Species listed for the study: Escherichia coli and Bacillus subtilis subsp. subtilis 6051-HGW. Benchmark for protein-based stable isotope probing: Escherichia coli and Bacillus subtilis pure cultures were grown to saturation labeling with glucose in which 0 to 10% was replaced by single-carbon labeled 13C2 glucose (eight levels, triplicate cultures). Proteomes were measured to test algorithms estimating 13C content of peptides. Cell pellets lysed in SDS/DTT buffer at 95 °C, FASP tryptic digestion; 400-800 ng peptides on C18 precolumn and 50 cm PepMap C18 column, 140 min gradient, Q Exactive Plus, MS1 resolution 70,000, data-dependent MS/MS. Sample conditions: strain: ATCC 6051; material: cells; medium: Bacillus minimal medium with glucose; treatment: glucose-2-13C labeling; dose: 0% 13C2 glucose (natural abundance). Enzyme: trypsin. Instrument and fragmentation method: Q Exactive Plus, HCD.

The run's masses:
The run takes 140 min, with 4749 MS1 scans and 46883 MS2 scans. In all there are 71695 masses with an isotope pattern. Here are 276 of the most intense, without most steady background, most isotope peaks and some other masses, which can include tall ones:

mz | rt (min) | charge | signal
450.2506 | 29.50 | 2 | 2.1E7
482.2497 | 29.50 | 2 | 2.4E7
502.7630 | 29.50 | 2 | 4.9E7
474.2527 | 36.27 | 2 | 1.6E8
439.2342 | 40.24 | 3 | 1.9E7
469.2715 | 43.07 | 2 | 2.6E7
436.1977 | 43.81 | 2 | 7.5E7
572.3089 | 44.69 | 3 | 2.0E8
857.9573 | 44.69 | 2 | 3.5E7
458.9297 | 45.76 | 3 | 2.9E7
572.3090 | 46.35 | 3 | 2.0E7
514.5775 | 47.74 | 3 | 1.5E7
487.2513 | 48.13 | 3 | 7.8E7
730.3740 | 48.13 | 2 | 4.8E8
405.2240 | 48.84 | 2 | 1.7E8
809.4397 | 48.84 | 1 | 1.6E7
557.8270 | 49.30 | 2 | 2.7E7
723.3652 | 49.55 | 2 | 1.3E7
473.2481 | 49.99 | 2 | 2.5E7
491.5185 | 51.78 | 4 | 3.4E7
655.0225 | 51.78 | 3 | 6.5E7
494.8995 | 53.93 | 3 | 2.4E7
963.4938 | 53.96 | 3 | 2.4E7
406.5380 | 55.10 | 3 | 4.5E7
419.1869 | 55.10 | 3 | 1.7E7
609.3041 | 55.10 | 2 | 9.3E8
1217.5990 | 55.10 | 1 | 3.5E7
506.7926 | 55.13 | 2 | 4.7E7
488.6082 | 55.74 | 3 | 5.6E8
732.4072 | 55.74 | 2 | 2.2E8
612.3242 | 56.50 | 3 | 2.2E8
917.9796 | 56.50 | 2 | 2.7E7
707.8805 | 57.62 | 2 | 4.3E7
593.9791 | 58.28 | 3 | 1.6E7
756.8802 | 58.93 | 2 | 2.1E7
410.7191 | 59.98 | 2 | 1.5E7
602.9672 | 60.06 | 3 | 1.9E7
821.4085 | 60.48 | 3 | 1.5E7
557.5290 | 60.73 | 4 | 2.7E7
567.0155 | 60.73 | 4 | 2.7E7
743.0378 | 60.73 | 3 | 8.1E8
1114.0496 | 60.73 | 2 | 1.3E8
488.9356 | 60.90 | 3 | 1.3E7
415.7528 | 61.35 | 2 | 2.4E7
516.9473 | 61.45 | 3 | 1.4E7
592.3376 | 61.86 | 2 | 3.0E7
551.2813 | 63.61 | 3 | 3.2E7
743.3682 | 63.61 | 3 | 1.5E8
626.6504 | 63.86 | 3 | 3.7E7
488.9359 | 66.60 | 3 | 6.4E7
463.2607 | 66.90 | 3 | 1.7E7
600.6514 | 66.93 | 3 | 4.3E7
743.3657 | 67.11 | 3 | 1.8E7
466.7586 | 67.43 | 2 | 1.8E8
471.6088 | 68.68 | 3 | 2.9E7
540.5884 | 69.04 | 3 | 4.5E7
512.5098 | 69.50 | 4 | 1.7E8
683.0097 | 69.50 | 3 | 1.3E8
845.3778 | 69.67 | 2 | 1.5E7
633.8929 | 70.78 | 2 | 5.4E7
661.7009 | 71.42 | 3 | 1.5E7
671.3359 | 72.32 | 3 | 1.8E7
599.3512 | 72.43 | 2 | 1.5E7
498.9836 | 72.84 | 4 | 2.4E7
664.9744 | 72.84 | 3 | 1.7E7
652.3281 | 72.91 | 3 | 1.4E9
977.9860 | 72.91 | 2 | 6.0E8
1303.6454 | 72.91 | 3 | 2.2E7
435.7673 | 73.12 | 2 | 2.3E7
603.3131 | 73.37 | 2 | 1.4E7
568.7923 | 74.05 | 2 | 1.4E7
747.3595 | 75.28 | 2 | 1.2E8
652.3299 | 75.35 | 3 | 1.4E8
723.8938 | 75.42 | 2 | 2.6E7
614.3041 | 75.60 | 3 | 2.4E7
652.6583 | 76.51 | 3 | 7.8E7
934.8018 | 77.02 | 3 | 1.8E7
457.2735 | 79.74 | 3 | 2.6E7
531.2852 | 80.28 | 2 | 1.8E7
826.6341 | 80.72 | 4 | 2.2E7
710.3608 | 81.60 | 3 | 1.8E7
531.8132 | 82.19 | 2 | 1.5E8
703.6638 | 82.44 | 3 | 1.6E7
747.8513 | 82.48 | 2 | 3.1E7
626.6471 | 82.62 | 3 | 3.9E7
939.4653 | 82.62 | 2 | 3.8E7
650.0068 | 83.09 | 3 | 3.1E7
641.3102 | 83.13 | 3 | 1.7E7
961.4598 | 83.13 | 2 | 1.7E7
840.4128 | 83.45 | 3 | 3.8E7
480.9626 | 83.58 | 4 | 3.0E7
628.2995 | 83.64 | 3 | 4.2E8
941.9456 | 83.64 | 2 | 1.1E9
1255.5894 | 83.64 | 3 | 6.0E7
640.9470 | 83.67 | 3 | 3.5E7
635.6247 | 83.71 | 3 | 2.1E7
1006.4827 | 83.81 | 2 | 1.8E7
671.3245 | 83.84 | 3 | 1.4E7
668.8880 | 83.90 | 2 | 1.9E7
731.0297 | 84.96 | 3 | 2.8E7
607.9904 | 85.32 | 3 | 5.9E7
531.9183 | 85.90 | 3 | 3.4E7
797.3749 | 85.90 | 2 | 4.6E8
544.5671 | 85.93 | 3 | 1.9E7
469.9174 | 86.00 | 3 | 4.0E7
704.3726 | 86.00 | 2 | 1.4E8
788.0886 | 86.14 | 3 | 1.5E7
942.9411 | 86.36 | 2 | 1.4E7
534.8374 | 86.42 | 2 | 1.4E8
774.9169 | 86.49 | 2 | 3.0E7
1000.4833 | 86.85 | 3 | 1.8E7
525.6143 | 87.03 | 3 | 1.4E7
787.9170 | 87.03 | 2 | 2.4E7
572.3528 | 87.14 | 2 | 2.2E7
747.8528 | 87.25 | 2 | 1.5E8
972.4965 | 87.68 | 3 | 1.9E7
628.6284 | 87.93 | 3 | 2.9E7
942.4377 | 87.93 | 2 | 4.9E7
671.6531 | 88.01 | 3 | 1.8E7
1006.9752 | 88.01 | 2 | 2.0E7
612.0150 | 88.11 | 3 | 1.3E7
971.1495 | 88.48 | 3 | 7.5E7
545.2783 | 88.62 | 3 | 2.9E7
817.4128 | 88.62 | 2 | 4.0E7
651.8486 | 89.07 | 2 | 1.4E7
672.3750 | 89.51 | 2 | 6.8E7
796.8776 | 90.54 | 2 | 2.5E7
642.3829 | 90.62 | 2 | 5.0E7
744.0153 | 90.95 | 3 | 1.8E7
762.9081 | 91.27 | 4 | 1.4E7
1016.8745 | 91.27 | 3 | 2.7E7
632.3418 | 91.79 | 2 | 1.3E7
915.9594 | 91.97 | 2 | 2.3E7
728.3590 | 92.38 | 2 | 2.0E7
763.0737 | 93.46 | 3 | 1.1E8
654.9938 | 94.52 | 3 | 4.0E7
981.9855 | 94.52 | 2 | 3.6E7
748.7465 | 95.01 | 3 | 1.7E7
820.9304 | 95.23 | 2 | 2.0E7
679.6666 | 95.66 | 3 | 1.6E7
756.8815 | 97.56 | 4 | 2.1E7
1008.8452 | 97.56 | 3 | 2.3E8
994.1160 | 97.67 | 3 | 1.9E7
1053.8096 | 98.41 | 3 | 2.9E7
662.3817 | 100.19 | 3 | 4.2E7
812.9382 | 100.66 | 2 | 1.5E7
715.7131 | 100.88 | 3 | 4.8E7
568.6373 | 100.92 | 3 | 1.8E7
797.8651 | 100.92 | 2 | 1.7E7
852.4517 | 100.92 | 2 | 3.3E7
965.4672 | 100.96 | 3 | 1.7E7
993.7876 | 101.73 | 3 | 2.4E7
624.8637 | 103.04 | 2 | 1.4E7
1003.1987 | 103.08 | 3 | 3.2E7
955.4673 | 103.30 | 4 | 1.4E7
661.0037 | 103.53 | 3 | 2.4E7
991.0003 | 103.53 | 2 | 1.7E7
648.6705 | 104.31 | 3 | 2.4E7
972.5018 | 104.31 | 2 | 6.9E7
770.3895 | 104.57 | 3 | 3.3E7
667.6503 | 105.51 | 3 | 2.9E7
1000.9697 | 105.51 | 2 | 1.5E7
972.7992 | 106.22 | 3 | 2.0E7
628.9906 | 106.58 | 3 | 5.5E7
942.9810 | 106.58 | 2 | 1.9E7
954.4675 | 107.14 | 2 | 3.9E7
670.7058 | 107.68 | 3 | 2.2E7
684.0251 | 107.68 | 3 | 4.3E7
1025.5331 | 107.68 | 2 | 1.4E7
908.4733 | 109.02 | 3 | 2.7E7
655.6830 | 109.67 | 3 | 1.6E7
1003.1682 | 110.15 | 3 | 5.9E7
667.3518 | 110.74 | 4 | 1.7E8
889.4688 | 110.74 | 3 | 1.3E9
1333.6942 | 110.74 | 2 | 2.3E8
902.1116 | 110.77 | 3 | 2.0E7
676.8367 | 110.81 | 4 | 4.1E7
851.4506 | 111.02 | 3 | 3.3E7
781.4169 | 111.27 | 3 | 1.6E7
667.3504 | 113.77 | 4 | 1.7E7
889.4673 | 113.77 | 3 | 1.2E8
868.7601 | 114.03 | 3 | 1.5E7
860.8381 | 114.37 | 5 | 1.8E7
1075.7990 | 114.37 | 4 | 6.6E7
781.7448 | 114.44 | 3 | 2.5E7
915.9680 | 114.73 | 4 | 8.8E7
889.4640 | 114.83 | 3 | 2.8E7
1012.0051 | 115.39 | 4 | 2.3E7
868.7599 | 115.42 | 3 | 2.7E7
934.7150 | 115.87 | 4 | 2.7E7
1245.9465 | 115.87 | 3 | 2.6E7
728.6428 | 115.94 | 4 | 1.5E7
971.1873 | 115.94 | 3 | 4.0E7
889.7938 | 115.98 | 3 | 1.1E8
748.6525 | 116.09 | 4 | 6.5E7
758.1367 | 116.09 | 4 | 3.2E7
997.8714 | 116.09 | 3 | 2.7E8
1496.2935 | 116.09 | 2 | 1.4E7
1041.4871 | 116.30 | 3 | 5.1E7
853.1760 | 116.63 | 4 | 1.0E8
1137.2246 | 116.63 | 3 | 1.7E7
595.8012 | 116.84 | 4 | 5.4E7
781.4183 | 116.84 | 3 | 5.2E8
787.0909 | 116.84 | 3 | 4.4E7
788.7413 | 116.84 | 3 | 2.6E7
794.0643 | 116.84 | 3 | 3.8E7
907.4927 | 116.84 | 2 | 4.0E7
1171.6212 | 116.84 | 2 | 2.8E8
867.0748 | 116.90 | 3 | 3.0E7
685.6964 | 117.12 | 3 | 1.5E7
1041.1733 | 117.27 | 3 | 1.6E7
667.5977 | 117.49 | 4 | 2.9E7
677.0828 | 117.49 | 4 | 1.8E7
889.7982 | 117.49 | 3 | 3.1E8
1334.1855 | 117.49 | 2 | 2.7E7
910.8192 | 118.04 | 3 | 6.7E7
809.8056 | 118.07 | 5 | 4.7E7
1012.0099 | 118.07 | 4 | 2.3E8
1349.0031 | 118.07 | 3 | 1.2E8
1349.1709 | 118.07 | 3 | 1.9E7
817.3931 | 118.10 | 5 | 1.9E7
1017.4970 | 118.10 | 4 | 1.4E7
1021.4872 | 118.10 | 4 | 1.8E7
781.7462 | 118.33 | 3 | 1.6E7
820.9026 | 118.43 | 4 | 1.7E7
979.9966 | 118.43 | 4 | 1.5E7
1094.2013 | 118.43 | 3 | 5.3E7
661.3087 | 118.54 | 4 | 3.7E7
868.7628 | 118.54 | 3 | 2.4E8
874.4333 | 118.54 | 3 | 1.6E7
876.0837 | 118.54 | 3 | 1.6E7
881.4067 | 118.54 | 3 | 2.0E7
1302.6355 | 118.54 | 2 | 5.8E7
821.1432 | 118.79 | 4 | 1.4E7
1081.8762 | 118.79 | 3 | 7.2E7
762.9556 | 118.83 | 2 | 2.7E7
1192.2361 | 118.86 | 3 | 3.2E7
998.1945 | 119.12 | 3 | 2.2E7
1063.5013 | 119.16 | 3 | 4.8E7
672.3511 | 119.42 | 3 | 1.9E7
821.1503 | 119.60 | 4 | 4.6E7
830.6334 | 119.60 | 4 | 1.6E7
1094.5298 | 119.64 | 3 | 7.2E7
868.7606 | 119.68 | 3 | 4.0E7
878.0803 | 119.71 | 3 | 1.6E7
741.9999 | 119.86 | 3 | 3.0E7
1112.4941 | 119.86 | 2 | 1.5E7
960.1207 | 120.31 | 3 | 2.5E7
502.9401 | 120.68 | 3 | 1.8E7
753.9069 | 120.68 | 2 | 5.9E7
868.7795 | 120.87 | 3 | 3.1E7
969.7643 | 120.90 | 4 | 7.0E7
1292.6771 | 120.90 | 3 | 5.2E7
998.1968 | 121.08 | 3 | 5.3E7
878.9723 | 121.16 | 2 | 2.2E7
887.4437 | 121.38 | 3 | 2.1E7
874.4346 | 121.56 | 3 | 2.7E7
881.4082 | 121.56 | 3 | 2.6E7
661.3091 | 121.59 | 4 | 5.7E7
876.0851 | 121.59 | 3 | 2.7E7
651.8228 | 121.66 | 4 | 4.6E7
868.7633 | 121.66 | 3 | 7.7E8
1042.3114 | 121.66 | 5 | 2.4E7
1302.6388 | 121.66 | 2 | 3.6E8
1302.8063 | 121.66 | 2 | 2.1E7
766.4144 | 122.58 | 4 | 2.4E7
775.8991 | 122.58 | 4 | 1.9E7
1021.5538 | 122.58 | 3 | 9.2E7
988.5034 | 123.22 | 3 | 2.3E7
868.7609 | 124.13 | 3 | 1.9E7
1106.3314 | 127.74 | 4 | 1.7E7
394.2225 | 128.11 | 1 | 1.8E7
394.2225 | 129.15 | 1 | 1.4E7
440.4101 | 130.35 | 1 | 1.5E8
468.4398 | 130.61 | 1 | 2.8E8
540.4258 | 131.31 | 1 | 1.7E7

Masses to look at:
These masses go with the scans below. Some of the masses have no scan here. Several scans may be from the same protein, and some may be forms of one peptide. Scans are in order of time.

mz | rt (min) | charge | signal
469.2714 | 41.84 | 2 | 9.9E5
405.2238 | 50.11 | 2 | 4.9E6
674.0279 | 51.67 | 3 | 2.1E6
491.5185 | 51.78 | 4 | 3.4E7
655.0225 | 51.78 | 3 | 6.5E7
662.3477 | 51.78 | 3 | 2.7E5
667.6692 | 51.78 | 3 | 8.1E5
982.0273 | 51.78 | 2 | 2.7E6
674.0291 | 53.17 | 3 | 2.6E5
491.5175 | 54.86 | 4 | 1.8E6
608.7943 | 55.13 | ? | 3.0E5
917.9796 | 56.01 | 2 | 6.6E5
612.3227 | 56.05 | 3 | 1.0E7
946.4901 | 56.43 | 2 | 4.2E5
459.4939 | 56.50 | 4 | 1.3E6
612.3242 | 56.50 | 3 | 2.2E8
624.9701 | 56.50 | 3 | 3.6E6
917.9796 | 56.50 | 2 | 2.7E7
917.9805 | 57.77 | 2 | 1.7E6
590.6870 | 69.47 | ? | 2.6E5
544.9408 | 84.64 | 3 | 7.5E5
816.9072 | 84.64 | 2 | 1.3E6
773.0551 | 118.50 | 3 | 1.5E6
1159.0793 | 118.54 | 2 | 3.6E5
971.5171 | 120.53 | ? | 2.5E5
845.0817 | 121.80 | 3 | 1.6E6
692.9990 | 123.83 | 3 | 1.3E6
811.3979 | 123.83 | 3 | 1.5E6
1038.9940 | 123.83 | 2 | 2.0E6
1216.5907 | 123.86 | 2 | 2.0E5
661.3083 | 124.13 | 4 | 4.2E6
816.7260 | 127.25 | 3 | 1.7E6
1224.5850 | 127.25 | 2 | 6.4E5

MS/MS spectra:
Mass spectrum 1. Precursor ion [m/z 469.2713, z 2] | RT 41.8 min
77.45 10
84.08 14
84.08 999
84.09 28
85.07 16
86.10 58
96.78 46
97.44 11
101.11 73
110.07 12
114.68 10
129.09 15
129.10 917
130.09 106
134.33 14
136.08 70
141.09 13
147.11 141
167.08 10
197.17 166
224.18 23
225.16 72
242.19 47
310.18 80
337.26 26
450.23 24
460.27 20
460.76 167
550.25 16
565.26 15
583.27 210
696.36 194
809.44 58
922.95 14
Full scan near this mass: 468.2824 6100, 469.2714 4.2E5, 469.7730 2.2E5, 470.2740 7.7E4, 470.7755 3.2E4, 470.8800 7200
Plausible peptides:
  KLLDGTYK, 0.99
Fragment annotation: 84.08 immonium K-NH3; 129.10 y1-H2O; 583.27 y5; 696.36 y6; 460.76 prec-NH3^2; 147.11 y1; 130.09 y1-NH3; 310.18 y2; 101.11 a1; 225.16 b2-NH3; 136.08 immonium Y; 86.10 immonium L/I; 809.44 y7; 242.19 b2; 337.26 b3-H2O; 450.23 y4-H2O; 224.18 b2-H2O; 460.27 prec-H2O^2; 565.26 y5-H2O

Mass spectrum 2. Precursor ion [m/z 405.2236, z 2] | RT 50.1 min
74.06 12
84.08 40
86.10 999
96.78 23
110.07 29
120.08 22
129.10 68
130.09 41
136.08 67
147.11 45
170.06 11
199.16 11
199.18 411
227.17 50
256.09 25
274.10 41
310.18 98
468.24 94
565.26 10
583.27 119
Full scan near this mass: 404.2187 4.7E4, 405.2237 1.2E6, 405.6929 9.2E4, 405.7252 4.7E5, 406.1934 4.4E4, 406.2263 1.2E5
Relative to scan 1, the neutral mass is about 128.10 Da lighter. The peaks in common include scan 1's y1, y2 and y5.
Plausible peptides:
  LLDGTYK, 0.99
Fragment annotation: 86.10 immonium L/I; 199.18 a2; 583.27 y5; 310.18 y2; 468.24 y4; 129.10 y1-H2O; 136.08 immonium Y; 227.17 b2; 147.11 y1; 130.09 y1-NH3; 274.10 int DGT; 84.08 immonium K-NH3; 256.09 int DGT-H2O; 74.06 immonium T; 565.26 y5-H2O

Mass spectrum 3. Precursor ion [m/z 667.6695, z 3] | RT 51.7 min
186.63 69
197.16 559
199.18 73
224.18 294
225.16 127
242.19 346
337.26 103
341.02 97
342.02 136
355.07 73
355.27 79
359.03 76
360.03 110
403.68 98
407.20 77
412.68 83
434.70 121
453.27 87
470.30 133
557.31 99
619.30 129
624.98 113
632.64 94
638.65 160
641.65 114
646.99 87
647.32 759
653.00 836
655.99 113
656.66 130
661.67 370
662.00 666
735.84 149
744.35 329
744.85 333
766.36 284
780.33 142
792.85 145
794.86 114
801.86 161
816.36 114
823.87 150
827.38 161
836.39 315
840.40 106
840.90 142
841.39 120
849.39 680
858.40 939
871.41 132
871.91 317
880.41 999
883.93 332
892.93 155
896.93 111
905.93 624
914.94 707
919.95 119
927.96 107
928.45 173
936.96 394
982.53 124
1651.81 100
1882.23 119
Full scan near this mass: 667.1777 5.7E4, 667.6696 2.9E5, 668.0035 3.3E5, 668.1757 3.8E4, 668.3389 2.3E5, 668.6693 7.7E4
Plausible peptides:
  KLLDGTYKVDTATPANQK, carrying a calcium ion in place of two protons (+37.947 Da) at an undetermined site, 0.40
Fragment annotation: 880.41 y16^2; 662.00 prec-NH3^3; 936.96 y17^2; 661.67 prec-H2O^3; 242.19 b2; 871.91 y16-NH3^2; 224.18 b2-H2O; 766.36 y14^2; 928.45 y17-NH3^2; 823.87 y15^2; 470.30 b4; 871.41 y16-H2O^2; 225.16 b2-NH3; 624.98 y17^3; 927.96 b17^2; 337.26 b3-H2O; 557.31 y5; 453.27 b4-NH3; 355.27 b3; 407.20 y8-NH3^2

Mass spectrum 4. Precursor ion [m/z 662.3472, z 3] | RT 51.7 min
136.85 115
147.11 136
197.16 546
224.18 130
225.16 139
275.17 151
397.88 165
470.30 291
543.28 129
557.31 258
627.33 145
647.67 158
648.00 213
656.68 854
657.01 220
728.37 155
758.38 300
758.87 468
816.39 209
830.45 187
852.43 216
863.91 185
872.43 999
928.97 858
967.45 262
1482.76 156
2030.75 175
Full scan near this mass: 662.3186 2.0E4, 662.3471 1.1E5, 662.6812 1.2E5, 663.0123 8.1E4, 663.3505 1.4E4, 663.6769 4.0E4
Plausible peptides:
  KLLDGTYKVDTATPANQK plus a sodium ion in place of a proton (+21.982 Da), site not determined, 0.40
Fragment annotation: 872.43 y16^2; 928.97 y17^2; 656.68 prec-NH3^3; 758.38 y14^2; 470.30 b4; 967.45 y9; 557.31 y5; 830.45 y8; 863.91 y16-NH3^2; 275.17 y2; 225.16 b2-NH3; 147.11 y1; 224.18 b2-H2O

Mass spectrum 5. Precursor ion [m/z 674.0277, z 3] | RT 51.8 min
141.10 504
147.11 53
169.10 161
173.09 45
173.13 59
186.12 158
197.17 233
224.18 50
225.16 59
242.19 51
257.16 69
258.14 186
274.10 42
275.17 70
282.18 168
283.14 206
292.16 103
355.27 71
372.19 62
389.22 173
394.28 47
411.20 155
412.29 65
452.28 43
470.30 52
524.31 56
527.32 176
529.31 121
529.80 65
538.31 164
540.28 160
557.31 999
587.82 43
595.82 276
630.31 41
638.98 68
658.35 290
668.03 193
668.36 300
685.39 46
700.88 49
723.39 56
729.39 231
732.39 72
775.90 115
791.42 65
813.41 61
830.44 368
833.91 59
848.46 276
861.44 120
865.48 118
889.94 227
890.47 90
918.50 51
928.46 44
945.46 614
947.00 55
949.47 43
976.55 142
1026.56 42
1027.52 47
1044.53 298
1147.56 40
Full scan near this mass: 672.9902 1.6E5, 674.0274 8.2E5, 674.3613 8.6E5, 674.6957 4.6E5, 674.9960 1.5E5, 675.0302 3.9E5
Plausible peptides: none found

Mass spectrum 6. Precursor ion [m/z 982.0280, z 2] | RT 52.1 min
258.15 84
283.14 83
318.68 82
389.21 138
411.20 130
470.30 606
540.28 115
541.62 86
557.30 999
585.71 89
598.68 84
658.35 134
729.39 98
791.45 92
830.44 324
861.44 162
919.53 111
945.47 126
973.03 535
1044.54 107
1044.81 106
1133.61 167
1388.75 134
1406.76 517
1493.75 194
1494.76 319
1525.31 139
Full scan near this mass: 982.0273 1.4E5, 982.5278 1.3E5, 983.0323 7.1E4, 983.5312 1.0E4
Plausible peptides:
  KLLDGTYKVDTATPANQK, 0.99
Fragment annotation: 557.30 y5; 470.30 b4; 973.03 prec-H2O^2; 1406.76 b13; 830.44 y8; 1494.76 y14+i; 1493.75 y14; 1133.61 b10; 861.44 y16^2; 389.21 y3; 1388.75 b13-H2O; 658.35 y6; 411.20 int PANQ; 945.47 y9; 540.28 y5-NH3; 919.53 b8; 1044.54 y10; 729.39 y7; 258.15 y2-NH3

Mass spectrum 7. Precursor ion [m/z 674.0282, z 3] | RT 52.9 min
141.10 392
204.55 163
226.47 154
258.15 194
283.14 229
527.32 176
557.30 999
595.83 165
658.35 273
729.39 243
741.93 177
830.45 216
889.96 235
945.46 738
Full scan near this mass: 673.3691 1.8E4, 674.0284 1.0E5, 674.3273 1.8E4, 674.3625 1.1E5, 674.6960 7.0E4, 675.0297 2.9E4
Plausible peptides:
  K[Carbamidomethyl]LLDGTYKVDTATPANQK, 0.20
  KLLDGTYK[Carbamidomethyl]VDTATPANQK, 0.15
Same sequence; the site is what is uncertain.
Fragment annotation under the best match: 557.30 y5; 945.46 y9; 141.10 b2-H2O^2; 658.35 y6; 729.39 y7; 283.14 int PAN; 830.45 y8; 258.15 y2-NH3; 527.32 b4; 595.83 b10^2

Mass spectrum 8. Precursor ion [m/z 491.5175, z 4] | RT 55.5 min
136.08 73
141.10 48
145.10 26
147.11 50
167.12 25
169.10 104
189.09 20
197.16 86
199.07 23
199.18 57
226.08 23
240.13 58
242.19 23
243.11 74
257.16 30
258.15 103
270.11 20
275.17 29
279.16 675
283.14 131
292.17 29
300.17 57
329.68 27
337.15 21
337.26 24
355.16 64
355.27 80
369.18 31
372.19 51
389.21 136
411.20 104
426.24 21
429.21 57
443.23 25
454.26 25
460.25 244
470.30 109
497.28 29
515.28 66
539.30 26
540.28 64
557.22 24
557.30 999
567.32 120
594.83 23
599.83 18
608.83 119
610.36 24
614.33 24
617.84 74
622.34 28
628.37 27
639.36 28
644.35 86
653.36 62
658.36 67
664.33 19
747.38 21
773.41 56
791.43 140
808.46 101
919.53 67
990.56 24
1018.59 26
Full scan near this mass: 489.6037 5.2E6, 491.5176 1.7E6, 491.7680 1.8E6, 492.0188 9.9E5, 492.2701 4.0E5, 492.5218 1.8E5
The same neutral mass as scan 6, in a different charge state, but 3 min later. Shared peaks include scan 6's b4, b8, y3, y5 and y6.
Plausible peptides:
  KLLDGTYKVDTATPANQK, 0.99
Fragment annotation: 557.30 y5; 279.16 y5^2; 460.25 y4; 791.43 b7; 389.21 y3; 283.14 int PAN; 567.32 b10^2; 608.83 b11-H2O^2; 470.30 b4; 169.10 int PA; 411.20 int PANQ; 258.15 y2-NH3; 644.35 b12-H2O^2; 355.27 b3; 617.84 b11^2; 243.11 int NQ; 136.08 immonium Y; 658.36 y6; 919.53 b8; 540.28 y5-NH3; 653.36 b12^2; 773.41 b7-H2O; 372.19 y3-NH3; 147.11 y1; 141.10 int PA-CO; 257.16 y2-H2O; 275.17 y2; 292.17 int YK; 628.37 b6; 329.68 y6^2; 1018.59 b9; 443.23 y4-NH3; 337.26 b3-H2O; 610.36 b6-H2O; 242.19 b2; 747.38 y14^2

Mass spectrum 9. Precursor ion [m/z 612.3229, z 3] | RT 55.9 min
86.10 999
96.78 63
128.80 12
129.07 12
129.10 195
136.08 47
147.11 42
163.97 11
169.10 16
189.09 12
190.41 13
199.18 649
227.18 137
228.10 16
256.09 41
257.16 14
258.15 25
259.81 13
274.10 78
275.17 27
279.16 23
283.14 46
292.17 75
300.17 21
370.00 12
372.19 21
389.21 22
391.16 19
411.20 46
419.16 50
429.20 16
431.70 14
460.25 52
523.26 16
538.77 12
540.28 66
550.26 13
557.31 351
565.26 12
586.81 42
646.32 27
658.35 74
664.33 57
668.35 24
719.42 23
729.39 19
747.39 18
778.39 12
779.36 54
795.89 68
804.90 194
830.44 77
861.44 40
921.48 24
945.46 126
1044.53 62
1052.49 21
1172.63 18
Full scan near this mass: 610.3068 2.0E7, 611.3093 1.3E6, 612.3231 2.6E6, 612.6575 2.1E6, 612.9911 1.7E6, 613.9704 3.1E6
Compared with scan 8, this peptide measures about 128.09 Da lighter. Recurring here: scan 8's y1, y2, y3, y4, y5, y5^2, y6 and y14^2. Shifted by that mass: that scan's b3 to 227.18 (b2 here).
Plausible peptides:
  LLDGTYKVDTATPANQK, 0.99
Fragment annotation: 86.10 immonium L/I; 199.18 a2; 557.31 y5; 129.10 y1-H2O; 804.90 y15^2; 227.18 b2; 945.46 y9; 274.10 int DGT; 830.44 y8; 292.17 int YK; 658.35 y6; 795.89 y15-H2O^2; 540.28 y5-NH3; 1044.53 y10; 460.25 y4; 136.08 immonium Y; 283.14 int PAN; 411.20 int PANQ; 586.81 y11^2; 147.11 y1; 256.09 int DGT-H2O; 861.44 y16^2; 275.17 y2; 258.15 y2-NH3; 668.35 y12^2; 279.16 y5^2; 389.21 y3; 372.19 y3-NH3; 729.39 y7; 747.39 y14^2; 1172.63 y11; 169.10 int PA; 257.16 y2-H2O

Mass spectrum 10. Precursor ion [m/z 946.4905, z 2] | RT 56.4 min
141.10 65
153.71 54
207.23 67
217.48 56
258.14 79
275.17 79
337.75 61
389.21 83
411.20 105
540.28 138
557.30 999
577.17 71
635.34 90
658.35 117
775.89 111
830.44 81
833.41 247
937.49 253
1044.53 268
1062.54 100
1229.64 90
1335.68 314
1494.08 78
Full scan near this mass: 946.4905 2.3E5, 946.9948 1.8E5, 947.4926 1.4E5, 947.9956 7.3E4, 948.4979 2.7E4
Plausible peptides: not identified

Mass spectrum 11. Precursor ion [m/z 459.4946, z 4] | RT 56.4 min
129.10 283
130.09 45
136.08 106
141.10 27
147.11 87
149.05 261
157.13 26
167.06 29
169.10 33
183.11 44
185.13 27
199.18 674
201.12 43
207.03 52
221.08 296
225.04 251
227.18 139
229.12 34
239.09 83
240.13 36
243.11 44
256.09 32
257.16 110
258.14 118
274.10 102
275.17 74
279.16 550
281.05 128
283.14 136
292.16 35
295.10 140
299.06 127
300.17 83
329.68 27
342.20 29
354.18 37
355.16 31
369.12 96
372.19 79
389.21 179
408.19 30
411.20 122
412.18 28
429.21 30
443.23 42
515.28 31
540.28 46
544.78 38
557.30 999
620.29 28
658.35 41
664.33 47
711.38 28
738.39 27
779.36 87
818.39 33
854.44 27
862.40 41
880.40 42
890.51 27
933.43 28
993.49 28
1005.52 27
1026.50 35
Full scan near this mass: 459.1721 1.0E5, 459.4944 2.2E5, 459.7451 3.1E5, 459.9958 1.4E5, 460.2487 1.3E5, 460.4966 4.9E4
The same neutral mass as scan 9, in a different charge state and at about the same time. The peaks in common include scan 9's b2, y1, y2, y3, y5, y5^2 and y6.
Plausible peptides:
  LLDGTYKVDTATPANQK, 0.99
Fragment annotation: 557.30 y5; 199.18 a2; 279.16 y5^2; 129.10 y1-H2O; 389.21 y3; 227.18 b2; 283.14 int PAN; 411.20 int PANQ; 258.14 y2-NH3; 257.16 y2-H2O; 136.08 immonium Y; 274.10 int DGT; 147.11 y1; 372.19 y3-NH3; 275.17 y2; 540.28 y5-NH3; 130.09 y1-NH3; 243.11 int NQ; 201.12 int LD-CO; 443.23 y4-NH3; 658.35 y6; 544.78 b10-H2O^2; 292.16 int YK; 229.12 int LD; 169.10 int PA; 256.09 int DGT-H2O; 342.20 b3; 711.38 y7-H2O; 141.10 int PA-CO; 738.39 y14-H2O^2; 890.51 b8; 329.68 y6^2; 1005.52 b9

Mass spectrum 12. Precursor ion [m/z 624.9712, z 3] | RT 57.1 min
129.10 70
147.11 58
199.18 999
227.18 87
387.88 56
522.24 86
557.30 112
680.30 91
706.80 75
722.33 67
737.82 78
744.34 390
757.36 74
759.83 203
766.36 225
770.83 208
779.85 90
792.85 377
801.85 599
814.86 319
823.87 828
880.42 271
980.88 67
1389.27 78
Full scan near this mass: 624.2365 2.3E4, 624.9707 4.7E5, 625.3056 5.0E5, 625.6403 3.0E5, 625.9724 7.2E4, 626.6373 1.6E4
Plausible peptides:
  LLDGTYKVDTATPANQK with a calcium ion in place of two protons (+37.947 Da); the site is not settled, 0.40
Fragment annotation: 199.18 a2; 823.87 y15^2; 814.86 y15-H2O^2; 880.42 y16^2; 766.36 y14^2; 557.30 y5; 227.18 b2; 522.24 b9^2; 757.36 y14-H2O^2; 129.10 y1-H2O; 147.11 y1

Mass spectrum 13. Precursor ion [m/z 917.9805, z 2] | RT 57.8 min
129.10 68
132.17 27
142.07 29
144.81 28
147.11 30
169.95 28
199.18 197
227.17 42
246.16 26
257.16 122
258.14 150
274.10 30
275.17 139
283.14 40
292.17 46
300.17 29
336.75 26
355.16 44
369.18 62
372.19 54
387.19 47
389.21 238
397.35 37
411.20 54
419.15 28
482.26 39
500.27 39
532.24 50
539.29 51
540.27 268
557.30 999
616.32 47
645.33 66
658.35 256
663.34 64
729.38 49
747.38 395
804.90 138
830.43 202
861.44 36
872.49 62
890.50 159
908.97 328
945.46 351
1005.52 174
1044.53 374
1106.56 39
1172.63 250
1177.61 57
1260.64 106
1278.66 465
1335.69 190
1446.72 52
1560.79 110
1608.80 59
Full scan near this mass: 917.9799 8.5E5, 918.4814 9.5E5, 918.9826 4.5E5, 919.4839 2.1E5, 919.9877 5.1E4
The same neutral mass as scan 9, at another charge, but 2 min later. The peaks in common include scan 9's y7, y8, y9, y10, y11, y14^2, y15^2 and y16^2.
Plausible peptides:
  LLDGTYKVDTATPANQK, 0.99
Fragment annotation: 557.30 y5; 1278.66 b12; 747.38 y14^2; 1044.53 y10; 945.46 y9; 908.97 prec-H2O^2; 540.27 y5-NH3; 658.35 y6; 1172.63 y11; 389.21 y3; 830.43 y8; 199.18 a2; 1335.69 y12; 1005.52 b9; 890.50 b8; 258.14 y2-NH3; 275.17 y2; 804.90 y15^2; 257.16 y2-H2O; 1560.79 b15; 1260.64 b12-H2O; 129.10 y1-H2O; 645.33 b6-H2O; 663.34 b6; 872.49 b8-H2O; 1608.80 y15; 1177.61 b11; 372.19 y3-NH3; 411.20 int PANQ; 1446.72 b14; 729.38 y7; 387.19 int LDGT; 292.17 int YK; 227.17 b2; 283.14 int PAN; 1106.56 b10; 500.27 b5; 482.26 b5-H2O; 861.44 y16^2; 147.11 y1; 274.10 int DGT

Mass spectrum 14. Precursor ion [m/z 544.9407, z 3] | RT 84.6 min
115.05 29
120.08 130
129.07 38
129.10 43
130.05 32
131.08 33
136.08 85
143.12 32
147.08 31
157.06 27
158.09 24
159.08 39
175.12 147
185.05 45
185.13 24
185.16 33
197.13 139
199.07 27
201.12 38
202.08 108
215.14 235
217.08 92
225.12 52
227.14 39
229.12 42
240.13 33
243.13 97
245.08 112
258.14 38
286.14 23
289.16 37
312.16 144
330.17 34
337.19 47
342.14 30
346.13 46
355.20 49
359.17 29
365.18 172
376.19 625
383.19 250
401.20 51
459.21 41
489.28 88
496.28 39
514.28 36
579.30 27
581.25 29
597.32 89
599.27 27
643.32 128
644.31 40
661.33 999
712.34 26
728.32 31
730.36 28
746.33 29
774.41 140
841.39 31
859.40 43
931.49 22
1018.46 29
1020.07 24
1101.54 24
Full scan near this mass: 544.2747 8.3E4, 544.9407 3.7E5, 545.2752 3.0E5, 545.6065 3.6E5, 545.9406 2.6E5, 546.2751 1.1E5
Plausible peptides:
  EISALTDEIDGISNR, 0.99
Fragment annotation: 661.33 y6; 376.19 y3; 383.19 b4-H2O; 215.14 a2; 175.12 y1; 312.16 b3-H2O; 774.41 y7; 643.32 y6-H2O; 245.08 int DE; 202.08 int SN; 243.13 b2; 217.08 int TD; 597.32 b6-H2O; 489.28 y4; 225.12 b2-H2O; 401.20 b4; 346.13 int TDE; 859.40 b8; 229.12 int ID; 459.21 int LTDE; 644.31 y6-NH3; 159.08 int SA; 496.28 b5-H2O; 258.14 int GIS; 201.12 int IS; 289.16 y2; 514.28 b5; 330.17 b3; 131.08 int SA-CO; 240.13 int GIS-H2O; 841.39 b8-H2O; 359.17 y3-NH3; 730.36 b7; 199.07 int TD-H2O; 712.34 b7-H2O; 158.09 y1-NH3; 185.13 int AL; 286.14 int IDG

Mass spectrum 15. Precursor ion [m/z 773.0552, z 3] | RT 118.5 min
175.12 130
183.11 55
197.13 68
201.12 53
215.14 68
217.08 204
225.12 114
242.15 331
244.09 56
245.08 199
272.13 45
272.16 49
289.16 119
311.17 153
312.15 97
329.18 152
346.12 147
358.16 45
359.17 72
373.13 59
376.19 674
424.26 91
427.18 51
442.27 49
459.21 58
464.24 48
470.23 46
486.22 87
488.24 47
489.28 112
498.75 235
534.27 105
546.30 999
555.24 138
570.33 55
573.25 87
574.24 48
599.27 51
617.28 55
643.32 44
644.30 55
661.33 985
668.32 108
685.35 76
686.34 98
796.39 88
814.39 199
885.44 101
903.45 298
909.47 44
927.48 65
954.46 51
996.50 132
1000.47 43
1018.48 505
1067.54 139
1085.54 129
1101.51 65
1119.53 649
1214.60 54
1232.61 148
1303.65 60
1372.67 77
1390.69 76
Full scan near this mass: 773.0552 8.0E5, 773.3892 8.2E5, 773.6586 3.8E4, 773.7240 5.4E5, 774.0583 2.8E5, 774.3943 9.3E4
Compared with scan 14, this peptide measures about 684.34 Da heavier. Recurring here: scan 14's y1, y2, y3, y4 and y6. Shifted by that mass: scan 14's b2 to 927.48 (b8 here), b4 to 1085.54 (b10 here).
Plausible peptides:
  LQSIQDEISALTDEIDGISNR, 0.99
Fragment annotation: 546.30 y5; 661.33 y6; 376.19 y3; 1119.53 y10; 1018.48 y9; 242.15 b2; 903.45 y8; 217.08 int TD; 814.39 b7; 245.08 int DE; 311.17 b3-H2O; 329.18 b3; 1232.61 y11; 346.12 int TDE; 1067.54 b10-H2O; 996.50 b9-H2O; 175.12 y1; 1085.54 b10; 289.16 y2; 225.12 b2-NH3; 489.28 y4; 668.32 b6-NH3; 885.44 y8-H2O; 312.15 b3-NH3; 424.26 b4-H2O; 796.39 b7-H2O; 486.22 int IQDE; 1372.67 y13-H2O; 685.35 b6; 1390.69 y13; 359.17 y3-NH3; 215.14 int LT; 197.13 int LT-H2O; 1101.51 y10-H2O; 927.48 b8; 1303.65 y12; 373.13 int QDE; 459.21 int LTDE; 244.09 int QD; 644.30 y6-NH3; 183.11 int SI-H2O; 570.33 b5; 1214.60 y11-H2O; 201.12 int SI; 272.16 int ISA; 442.27 b4; 358.16 int DEI; 272.13 y2-NH3; 643.32 y6-H2O; 909.47 b8-H2O; 1000.47 y9-H2O

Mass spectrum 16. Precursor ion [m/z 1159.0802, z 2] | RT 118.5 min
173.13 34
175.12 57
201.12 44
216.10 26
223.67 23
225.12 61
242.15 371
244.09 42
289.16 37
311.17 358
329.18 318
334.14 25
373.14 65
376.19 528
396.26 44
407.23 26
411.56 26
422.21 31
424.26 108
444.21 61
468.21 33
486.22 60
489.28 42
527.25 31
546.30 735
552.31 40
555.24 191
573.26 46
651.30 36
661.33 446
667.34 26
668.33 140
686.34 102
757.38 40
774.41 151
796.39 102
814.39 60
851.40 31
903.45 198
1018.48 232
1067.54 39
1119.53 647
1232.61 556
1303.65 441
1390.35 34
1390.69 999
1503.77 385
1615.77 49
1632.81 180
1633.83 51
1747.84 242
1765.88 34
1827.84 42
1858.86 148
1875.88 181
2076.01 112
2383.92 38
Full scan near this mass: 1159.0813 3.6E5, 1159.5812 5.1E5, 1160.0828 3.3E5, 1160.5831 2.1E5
Same neutral mass as scan 15, in a different charge state and at about the same time. Shared peaks include scan 15's y5, y6, y8, y9, y10, y11, y12 and y13.
Plausible peptides:
  LQSIQDEISALTDEIDGISNR, 0.99
Fragment annotation: 1390.69 y13; 546.30 y5; 1119.53 y10; 1232.61 y11; 376.19 y3; 661.33 y6; 1303.65 y12; 1503.77 y14; 242.15 b2; 311.17 b3-H2O; 329.18 b3; 1747.84 y16; 1018.48 y9; 903.45 y8; 1875.88 y17; 1632.81 y15; 774.41 y7; 1858.86 y17-NH3; 668.33 b6-NH3; 2076.01 y19; 424.26 b4-H2O; 796.39 b7-H2O; 373.14 int QDE; 444.21 int SIQD; 225.12 b2-NH3; 814.39 b7; 486.22 int IQDE; 175.12 y1; 1615.77 y15-NH3; 201.12 int SI; 489.28 y4; 244.09 int QD; 757.38 y7-NH3; 552.31 b5-H2O; 1067.54 b10-H2O; 289.16 y2; 173.13 int SI-CO; 216.10 int QS; 667.34 b6-H2O

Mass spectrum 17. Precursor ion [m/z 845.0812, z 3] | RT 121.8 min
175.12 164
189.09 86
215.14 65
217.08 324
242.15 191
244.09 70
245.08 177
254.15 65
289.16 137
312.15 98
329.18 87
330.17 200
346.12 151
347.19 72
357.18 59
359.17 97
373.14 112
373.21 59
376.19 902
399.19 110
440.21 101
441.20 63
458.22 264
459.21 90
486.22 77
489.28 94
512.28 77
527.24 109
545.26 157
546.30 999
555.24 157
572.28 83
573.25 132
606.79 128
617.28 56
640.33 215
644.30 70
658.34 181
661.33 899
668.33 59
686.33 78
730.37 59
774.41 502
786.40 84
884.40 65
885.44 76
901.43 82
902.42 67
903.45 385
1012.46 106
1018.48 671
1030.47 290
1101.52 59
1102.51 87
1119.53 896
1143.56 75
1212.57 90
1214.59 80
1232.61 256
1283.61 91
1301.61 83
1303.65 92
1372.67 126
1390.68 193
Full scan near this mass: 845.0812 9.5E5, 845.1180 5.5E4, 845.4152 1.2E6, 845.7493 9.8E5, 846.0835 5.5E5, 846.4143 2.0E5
Against scan 16, this peptide measures about 216.08 Da heavier. Recurring here: that scan's y6, y7, y8, y9, y10, y11, y12 and y13. Moved by the same mass: that scan's b2 to 458.22 (b4 here), b3 to 545.26 (b5 here), b7 to 1030.47 (b9 here).
Plausible peptides:
  TDLQSIQDEISALTDEIDGISNR, 0.99
Fragment annotation: 546.30 y5; 376.19 y3; 661.33 y6; 1119.53 y10; 1018.48 y9; 774.41 y7; 903.45 y8; 217.08 b2; 1030.47 b9; 458.22 b4; 1232.61 y11; 640.33 b6-H2O; 330.17 b3; 1390.68 y13; 242.15 int LQ; 658.34 b6; 245.08 int DE; 175.12 y1; 545.26 b5; 346.12 int TDE; 289.16 y2; 1372.67 y13-H2O; 373.14 int QDE; 527.24 b5-H2O; 1012.46 b9-H2O; 440.21 b4-H2O; 312.15 b3-H2O; 359.17 y3-NH3; 489.28 y4; 1303.65 y12; 1283.61 b12-H2O; 1212.57 b11-H2O; 329.18 int LQS; 1102.51 y10-NH3; 189.09 a2; 786.40 b7; 1301.61 b12; 901.43 b8; 1214.59 y11-H2O; 486.22 int IQDE; 885.44 y8-H2O; 1143.56 b10; 644.30 y6-NH3; 244.09 int QD; 884.40 b8-NH3; 215.14 int LT; 373.21 int SALT; 357.18 int DLQ; 1101.52 y10-H2O

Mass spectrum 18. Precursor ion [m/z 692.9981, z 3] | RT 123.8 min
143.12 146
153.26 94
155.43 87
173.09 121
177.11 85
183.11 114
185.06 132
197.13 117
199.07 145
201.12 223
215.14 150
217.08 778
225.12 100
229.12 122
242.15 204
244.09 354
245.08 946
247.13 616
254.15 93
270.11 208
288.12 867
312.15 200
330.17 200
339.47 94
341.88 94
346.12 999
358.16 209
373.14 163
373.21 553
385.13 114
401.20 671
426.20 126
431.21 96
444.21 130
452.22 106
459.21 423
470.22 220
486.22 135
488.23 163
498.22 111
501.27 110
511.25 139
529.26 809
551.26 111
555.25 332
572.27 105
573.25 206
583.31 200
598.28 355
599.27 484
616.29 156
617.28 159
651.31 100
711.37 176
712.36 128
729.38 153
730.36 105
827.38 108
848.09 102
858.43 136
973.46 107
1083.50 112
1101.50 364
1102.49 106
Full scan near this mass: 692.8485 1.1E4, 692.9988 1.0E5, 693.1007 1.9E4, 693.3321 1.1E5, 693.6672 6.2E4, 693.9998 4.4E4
Plausible peptides:
  ATDLQSIQDEISALTDEID, 0.90
Fragment annotation: 346.12 int TDE; 288.12 b3; 529.26 b5; 401.20 b4; 247.13 y2; 373.21 a4; 599.27 b6-NH3; 459.21 int LTDE; 1101.50 b10; 598.28 b6-H2O; 358.16 y3-H2O; 270.11 b3-H2O; 312.15 int TDL-H2O; 330.17 int TDL; 711.37 b7-H2O; 373.14 int QDE; 616.29 b6; 729.38 b7; 511.25 b5-H2O; 486.22 int IQDE; 444.21 int DLQS; 229.12 y2-H2O; 173.09 b2; 1083.50 b10-H2O; 501.27 a5

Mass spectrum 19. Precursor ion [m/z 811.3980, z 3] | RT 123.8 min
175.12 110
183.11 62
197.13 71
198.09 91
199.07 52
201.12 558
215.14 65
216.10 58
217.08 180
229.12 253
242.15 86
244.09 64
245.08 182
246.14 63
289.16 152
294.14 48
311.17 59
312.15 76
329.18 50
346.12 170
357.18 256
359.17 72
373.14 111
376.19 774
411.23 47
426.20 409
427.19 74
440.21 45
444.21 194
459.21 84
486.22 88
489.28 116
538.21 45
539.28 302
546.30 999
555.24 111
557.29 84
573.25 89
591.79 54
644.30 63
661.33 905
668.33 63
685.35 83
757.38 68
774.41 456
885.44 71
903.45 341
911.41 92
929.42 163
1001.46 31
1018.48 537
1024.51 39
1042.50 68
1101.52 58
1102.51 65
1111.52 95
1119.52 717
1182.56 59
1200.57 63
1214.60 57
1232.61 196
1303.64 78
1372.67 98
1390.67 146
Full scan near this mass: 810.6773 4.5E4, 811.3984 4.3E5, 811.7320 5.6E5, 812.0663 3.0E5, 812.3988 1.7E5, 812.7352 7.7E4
Compared with scan 17, the neutral mass is about 101.05 Da lighter. Shared peaks include scan 17's y6, y7, y8, y9, y10, y11, y12 and y13. Moved by the same mass: that scan's b3 to 229.12 (b2 here), b4 to 357.18 (b3 here), b5 to 444.21 (b4 here), b6 to 557.29 (b5 here), b7 to 685.35 (b6 here).
Plausible peptides:
  DLQSIQDEISALTDEIDGISNR, 0.99
Fragment annotation: 546.30 y5; 661.33 y6; 376.19 y3; 1119.52 y10; 201.12 a2; 1018.48 y9; 774.41 y7; 426.20 b4-H2O; 903.45 y8; 539.28 b5-H2O; 357.18 b3; 229.12 b2; 1232.61 y11; 444.21 b4; 245.08 int DE; 217.08 int TD; 346.12 int TDE; 929.42 b8; 289.16 y2; 1390.67 y13; 489.28 y4; 373.14 int QDE; 175.12 y1; 1372.67 y13-H2O; 1111.52 b10-H2O; 911.41 b8-H2O; 198.09 int QS-H2O; 486.22 int IQDE; 242.15 int LQ; 557.29 b5; 459.21 int LTDE; 685.35 b6; 1303.64 y12; 359.17 y3-NH3; 197.13 int LT-H2O; 885.44 y8-H2O; 1042.50 b9; 757.38 y7-NH3; 215.14 int LT; 1102.51 y10-NH3; 244.09 int QD; 644.30 y6-NH3; 668.33 b6-NH3; 1200.57 b11; 1182.56 b11-H2O; 216.10 int QS; 1101.52 y10-H2O; 1214.60 y11-H2O; 199.07 int TD-H2O; 329.18 a3; 1024.51 b9-H2O; 1001.46 y9-NH3

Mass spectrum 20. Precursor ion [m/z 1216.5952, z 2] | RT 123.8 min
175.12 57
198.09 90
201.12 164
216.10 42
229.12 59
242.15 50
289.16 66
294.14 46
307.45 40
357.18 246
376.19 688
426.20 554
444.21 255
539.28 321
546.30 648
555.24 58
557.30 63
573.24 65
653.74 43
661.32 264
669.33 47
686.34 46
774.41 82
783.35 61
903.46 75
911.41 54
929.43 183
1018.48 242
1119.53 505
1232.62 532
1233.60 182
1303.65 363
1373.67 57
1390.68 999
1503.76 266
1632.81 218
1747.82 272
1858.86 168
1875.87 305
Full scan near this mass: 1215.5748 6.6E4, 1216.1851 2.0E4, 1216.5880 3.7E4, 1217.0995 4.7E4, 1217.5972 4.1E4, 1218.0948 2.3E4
Same neutral mass as scan 19, at another charge and at about the same time. The peaks in common include scan 19's y6, y7, y8, y9, y10, y11, y12 and y13.
Plausible peptides:
  DLQSIQDEISALTDEIDGISNR, 0.99
Fragment annotation: 1390.68 y13; 376.19 y3; 546.30 y5; 426.20 b4-H2O; 1232.62 y11; 1119.53 y10; 1303.65 y12; 539.28 b5-H2O; 1875.87 y17; 1747.82 y16; 1503.76 y14; 661.32 y6; 444.21 b4; 357.18 b3; 1018.48 y9; 1632.81 y15; 929.43 b8; 1858.86 y17-NH3; 201.12 a2; 198.09 int QS-H2O; 774.41 y7; 903.46 y8; 289.16 y2; 557.30 b5; 783.35 b7-NH3; 229.12 b2; 175.12 y1; 1373.67 y13-NH3; 911.41 b8-H2O; 242.15 int LQ; 216.10 int QS

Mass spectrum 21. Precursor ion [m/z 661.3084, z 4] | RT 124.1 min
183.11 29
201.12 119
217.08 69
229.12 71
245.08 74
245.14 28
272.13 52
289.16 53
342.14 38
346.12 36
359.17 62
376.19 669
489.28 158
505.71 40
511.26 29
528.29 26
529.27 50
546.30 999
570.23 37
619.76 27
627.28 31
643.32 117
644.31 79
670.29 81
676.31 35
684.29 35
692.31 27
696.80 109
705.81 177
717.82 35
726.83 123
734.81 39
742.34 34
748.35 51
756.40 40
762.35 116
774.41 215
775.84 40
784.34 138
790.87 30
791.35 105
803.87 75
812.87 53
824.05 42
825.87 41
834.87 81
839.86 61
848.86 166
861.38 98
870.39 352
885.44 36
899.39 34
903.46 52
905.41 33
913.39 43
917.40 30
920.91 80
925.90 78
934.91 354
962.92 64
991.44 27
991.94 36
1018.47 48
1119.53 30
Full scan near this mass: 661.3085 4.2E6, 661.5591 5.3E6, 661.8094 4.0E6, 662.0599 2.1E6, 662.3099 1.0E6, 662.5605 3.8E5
Plausible peptides:
  ATDLQSIQDEISALTDEIDGISNR + a calcium ion in place of two protons (+37.947 Da) (site open), 0.40
Fragment annotation: 546.30 y5; 376.19 y3; 774.41 y7; 489.28 y4; 201.12 int SI; 643.32 y6-H2O; 245.08 int DE; 229.12 int DL; 217.08 int TD; 359.17 y3-NH3; 289.16 y2; 903.46 y8; 272.13 y2-NH3; 1018.47 y9; 756.40 y7-H2O; 885.44 y8-H2O; 346.12 int TDE; 1119.53 y10; 183.11 int SI-H2O; 511.26 b5-H2O; 245.14 y4^2; 528.29 y5-H2O

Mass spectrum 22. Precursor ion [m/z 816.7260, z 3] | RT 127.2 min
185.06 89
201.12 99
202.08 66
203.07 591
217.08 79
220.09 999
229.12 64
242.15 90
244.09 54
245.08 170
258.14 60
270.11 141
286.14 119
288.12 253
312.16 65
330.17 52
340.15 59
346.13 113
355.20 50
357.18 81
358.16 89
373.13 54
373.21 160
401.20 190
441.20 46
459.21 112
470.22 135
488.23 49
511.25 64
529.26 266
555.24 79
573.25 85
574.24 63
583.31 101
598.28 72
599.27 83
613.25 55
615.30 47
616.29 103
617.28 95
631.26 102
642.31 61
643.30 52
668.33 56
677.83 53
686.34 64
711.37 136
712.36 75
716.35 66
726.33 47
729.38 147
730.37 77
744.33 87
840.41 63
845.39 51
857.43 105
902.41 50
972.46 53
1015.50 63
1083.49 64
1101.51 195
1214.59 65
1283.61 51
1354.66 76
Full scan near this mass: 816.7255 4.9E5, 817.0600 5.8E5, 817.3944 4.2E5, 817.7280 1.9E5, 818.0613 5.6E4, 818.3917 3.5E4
Relative to scan 18, the neutral mass is about 371.18 Da heavier. Recurring here: that scan's b3, b4, b5, b6, b7 and b10.
Plausible peptides:
  ATDLQSIQDEISALTDEIDGISN, 0.90
Fragment annotation: 220.09 y2; 203.07 y2-NH3; 529.26 b5; 288.12 b3; 1101.51 b10; 401.20 b4; 245.08 int DE; 373.21 a4; 729.38 b7; 270.11 b3-H2O; 711.37 b7-H2O; 286.14 int IDG; 346.13 int TDE; 459.21 int LTDE; 857.43 b8; 616.29 b6; 201.12 int SI; 242.15 int LQ; 358.16 int DEI; 599.27 b6-NH3; 357.18 int DLQ; 217.08 int TD; 1354.66 b13-H2O; 598.28 b6-H2O; 202.08 y2-H2O; 1214.59 b11; 312.16 int TDL-H2O; 1083.49 b10-H2O; 229.12 int DL; 511.25 b5-H2O; 840.41 b8-NH3; 258.14 int GIS; 340.15 int DEI-H2O; 244.09 int QD; 373.13 int QDE; 972.46 b9; 330.17 int TDL; 1283.61 b12-H2O

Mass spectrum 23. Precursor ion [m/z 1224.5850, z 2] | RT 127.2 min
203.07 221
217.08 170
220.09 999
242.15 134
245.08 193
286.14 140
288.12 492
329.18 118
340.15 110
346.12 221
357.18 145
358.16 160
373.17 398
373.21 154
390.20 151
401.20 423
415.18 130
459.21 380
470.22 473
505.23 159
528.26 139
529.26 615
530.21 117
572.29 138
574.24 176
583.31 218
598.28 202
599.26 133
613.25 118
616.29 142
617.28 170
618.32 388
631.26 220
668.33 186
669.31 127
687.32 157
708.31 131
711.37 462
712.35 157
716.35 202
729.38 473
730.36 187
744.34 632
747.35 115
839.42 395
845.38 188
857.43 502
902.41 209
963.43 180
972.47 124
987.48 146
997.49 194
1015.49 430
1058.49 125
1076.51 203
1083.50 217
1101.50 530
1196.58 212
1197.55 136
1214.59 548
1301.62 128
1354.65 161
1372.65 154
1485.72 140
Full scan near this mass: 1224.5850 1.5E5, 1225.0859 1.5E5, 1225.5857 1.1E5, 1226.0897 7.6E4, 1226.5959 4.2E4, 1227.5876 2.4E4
Same neutral mass as scan 22, in a different charge state and at about the same time. The peaks in common include scan 22's b5, b6, b7, b8, b9, b10, b11 and y2.
Plausible peptides:
  ATDLQSIQDEISALTDEIDGISN, 0.99
Fragment annotation: 220.09 y2; 529.26 b5; 1214.59 b11; 1101.50 b10; 857.43 b8; 288.12 b3; 729.38 b7; 711.37 b7-H2O; 401.20 b4; 373.17 y4-NH3; 839.42 b8-H2O; 618.32 y6; 459.21 int LTDE; 203.07 y2-NH3; 346.12 int TDE; 1083.50 b10-H2O; 1196.58 b11-H2O; 1076.51 y10; 598.28 b6-H2O; 245.08 int DE; 963.43 y9; 217.08 int TD; 1354.65 b13-H2O; 358.16 int DEI; 505.23 y5; 712.35 b7-NH3; 1372.65 b13; 390.20 y4; 616.29 b6; 286.14 int IDG; 1485.72 b14; 1197.55 b11-NH3; 242.15 int LQ; 599.26 b6-NH3; 415.18 int EIDG; 1301.62 b12; 1058.49 y10-H2O; 972.47 b9; 747.35 y7; 340.15 int DEI-H2O

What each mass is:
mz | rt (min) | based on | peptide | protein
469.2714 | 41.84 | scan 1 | KLLDGTYK | hag
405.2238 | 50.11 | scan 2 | LLDGTYK | hag
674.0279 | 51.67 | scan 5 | unassigned | -
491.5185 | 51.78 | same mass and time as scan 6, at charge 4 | KLLDGTYKVDTATPANQK | hag
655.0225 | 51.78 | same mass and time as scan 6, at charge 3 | KLLDGTYKVDTATPANQK | hag
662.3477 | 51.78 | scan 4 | KLLDGTYKVDTATPANQK with a sodium ion in place of a proton (+21.982 Da) (unlocalised) (only a guess) | hag, if the peptide is right
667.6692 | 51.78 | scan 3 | KLLDGTYKVDTATPANQK + a calcium ion in place of two protons (+37.947 Da) (site open) (only a guess) | hag, if the peptide is right
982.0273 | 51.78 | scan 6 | KLLDGTYKVDTATPANQK | hag
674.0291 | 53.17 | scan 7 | K[Carbamidomethyl]LLDGTYKVDTATPANQK (only a guess) | hag, if the peptide is right
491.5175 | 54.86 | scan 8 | KLLDGTYKVDTATPANQK | hag
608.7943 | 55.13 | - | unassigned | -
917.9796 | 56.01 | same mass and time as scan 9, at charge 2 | LLDGTYKVDTATPANQK | hag
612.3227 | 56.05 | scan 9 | LLDGTYKVDTATPANQK | hag
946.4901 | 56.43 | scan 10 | unassigned | -
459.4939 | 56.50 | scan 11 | LLDGTYKVDTATPANQK | hag
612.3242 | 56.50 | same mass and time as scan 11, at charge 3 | LLDGTYKVDTATPANQK | hag
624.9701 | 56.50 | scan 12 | LLDGTYKVDTATPANQK + a calcium ion in place of two protons (+37.947 Da) (site open) (only a guess) | hag, if the peptide is right
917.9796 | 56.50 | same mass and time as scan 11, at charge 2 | LLDGTYKVDTATPANQK | hag
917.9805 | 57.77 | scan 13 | LLDGTYKVDTATPANQK | hag
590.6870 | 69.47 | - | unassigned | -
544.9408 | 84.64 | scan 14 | EISALTDEIDGISNR | hag
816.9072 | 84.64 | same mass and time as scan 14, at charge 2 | EISALTDEIDGISNR | hag
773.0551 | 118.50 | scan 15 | LQSIQDEISALTDEIDGISNR | hag
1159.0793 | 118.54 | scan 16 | LQSIQDEISALTDEIDGISNR | hag
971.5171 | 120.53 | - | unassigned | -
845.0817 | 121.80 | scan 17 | TDLQSIQDEISALTDEIDGISNR | hag
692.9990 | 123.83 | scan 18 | ATDLQSIQDEISALTDEID | hag
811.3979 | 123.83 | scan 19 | DLQSIQDEISALTDEIDGISNR | hag
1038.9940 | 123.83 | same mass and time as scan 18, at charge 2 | ATDLQSIQDEISALTDEID | hag
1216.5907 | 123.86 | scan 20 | DLQSIQDEISALTDEIDGISNR | hag
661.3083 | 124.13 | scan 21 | ATDLQSIQDEISALTDEIDGISNR, carrying a calcium ion in place of two protons (+37.947 Da) at an undetermined site (only a guess) | hag, if the peptide is right
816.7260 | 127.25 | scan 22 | ATDLQSIQDEISALTDEIDGISN | hag
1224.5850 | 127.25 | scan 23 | ATDLQSIQDEISALTDEIDGISN | hag

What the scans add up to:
- Scans 1, 2, 6, 8, 9, 11, 13, 14, 15, 16, 17, 18, 19, 20, 22 and 23: 10 peptides of Flagellin (hag, P02968). These scans cover residues 106-129 and 136-153 of its 304 residues. Scans 3, 4, 7, 12 and 21 may belong here too.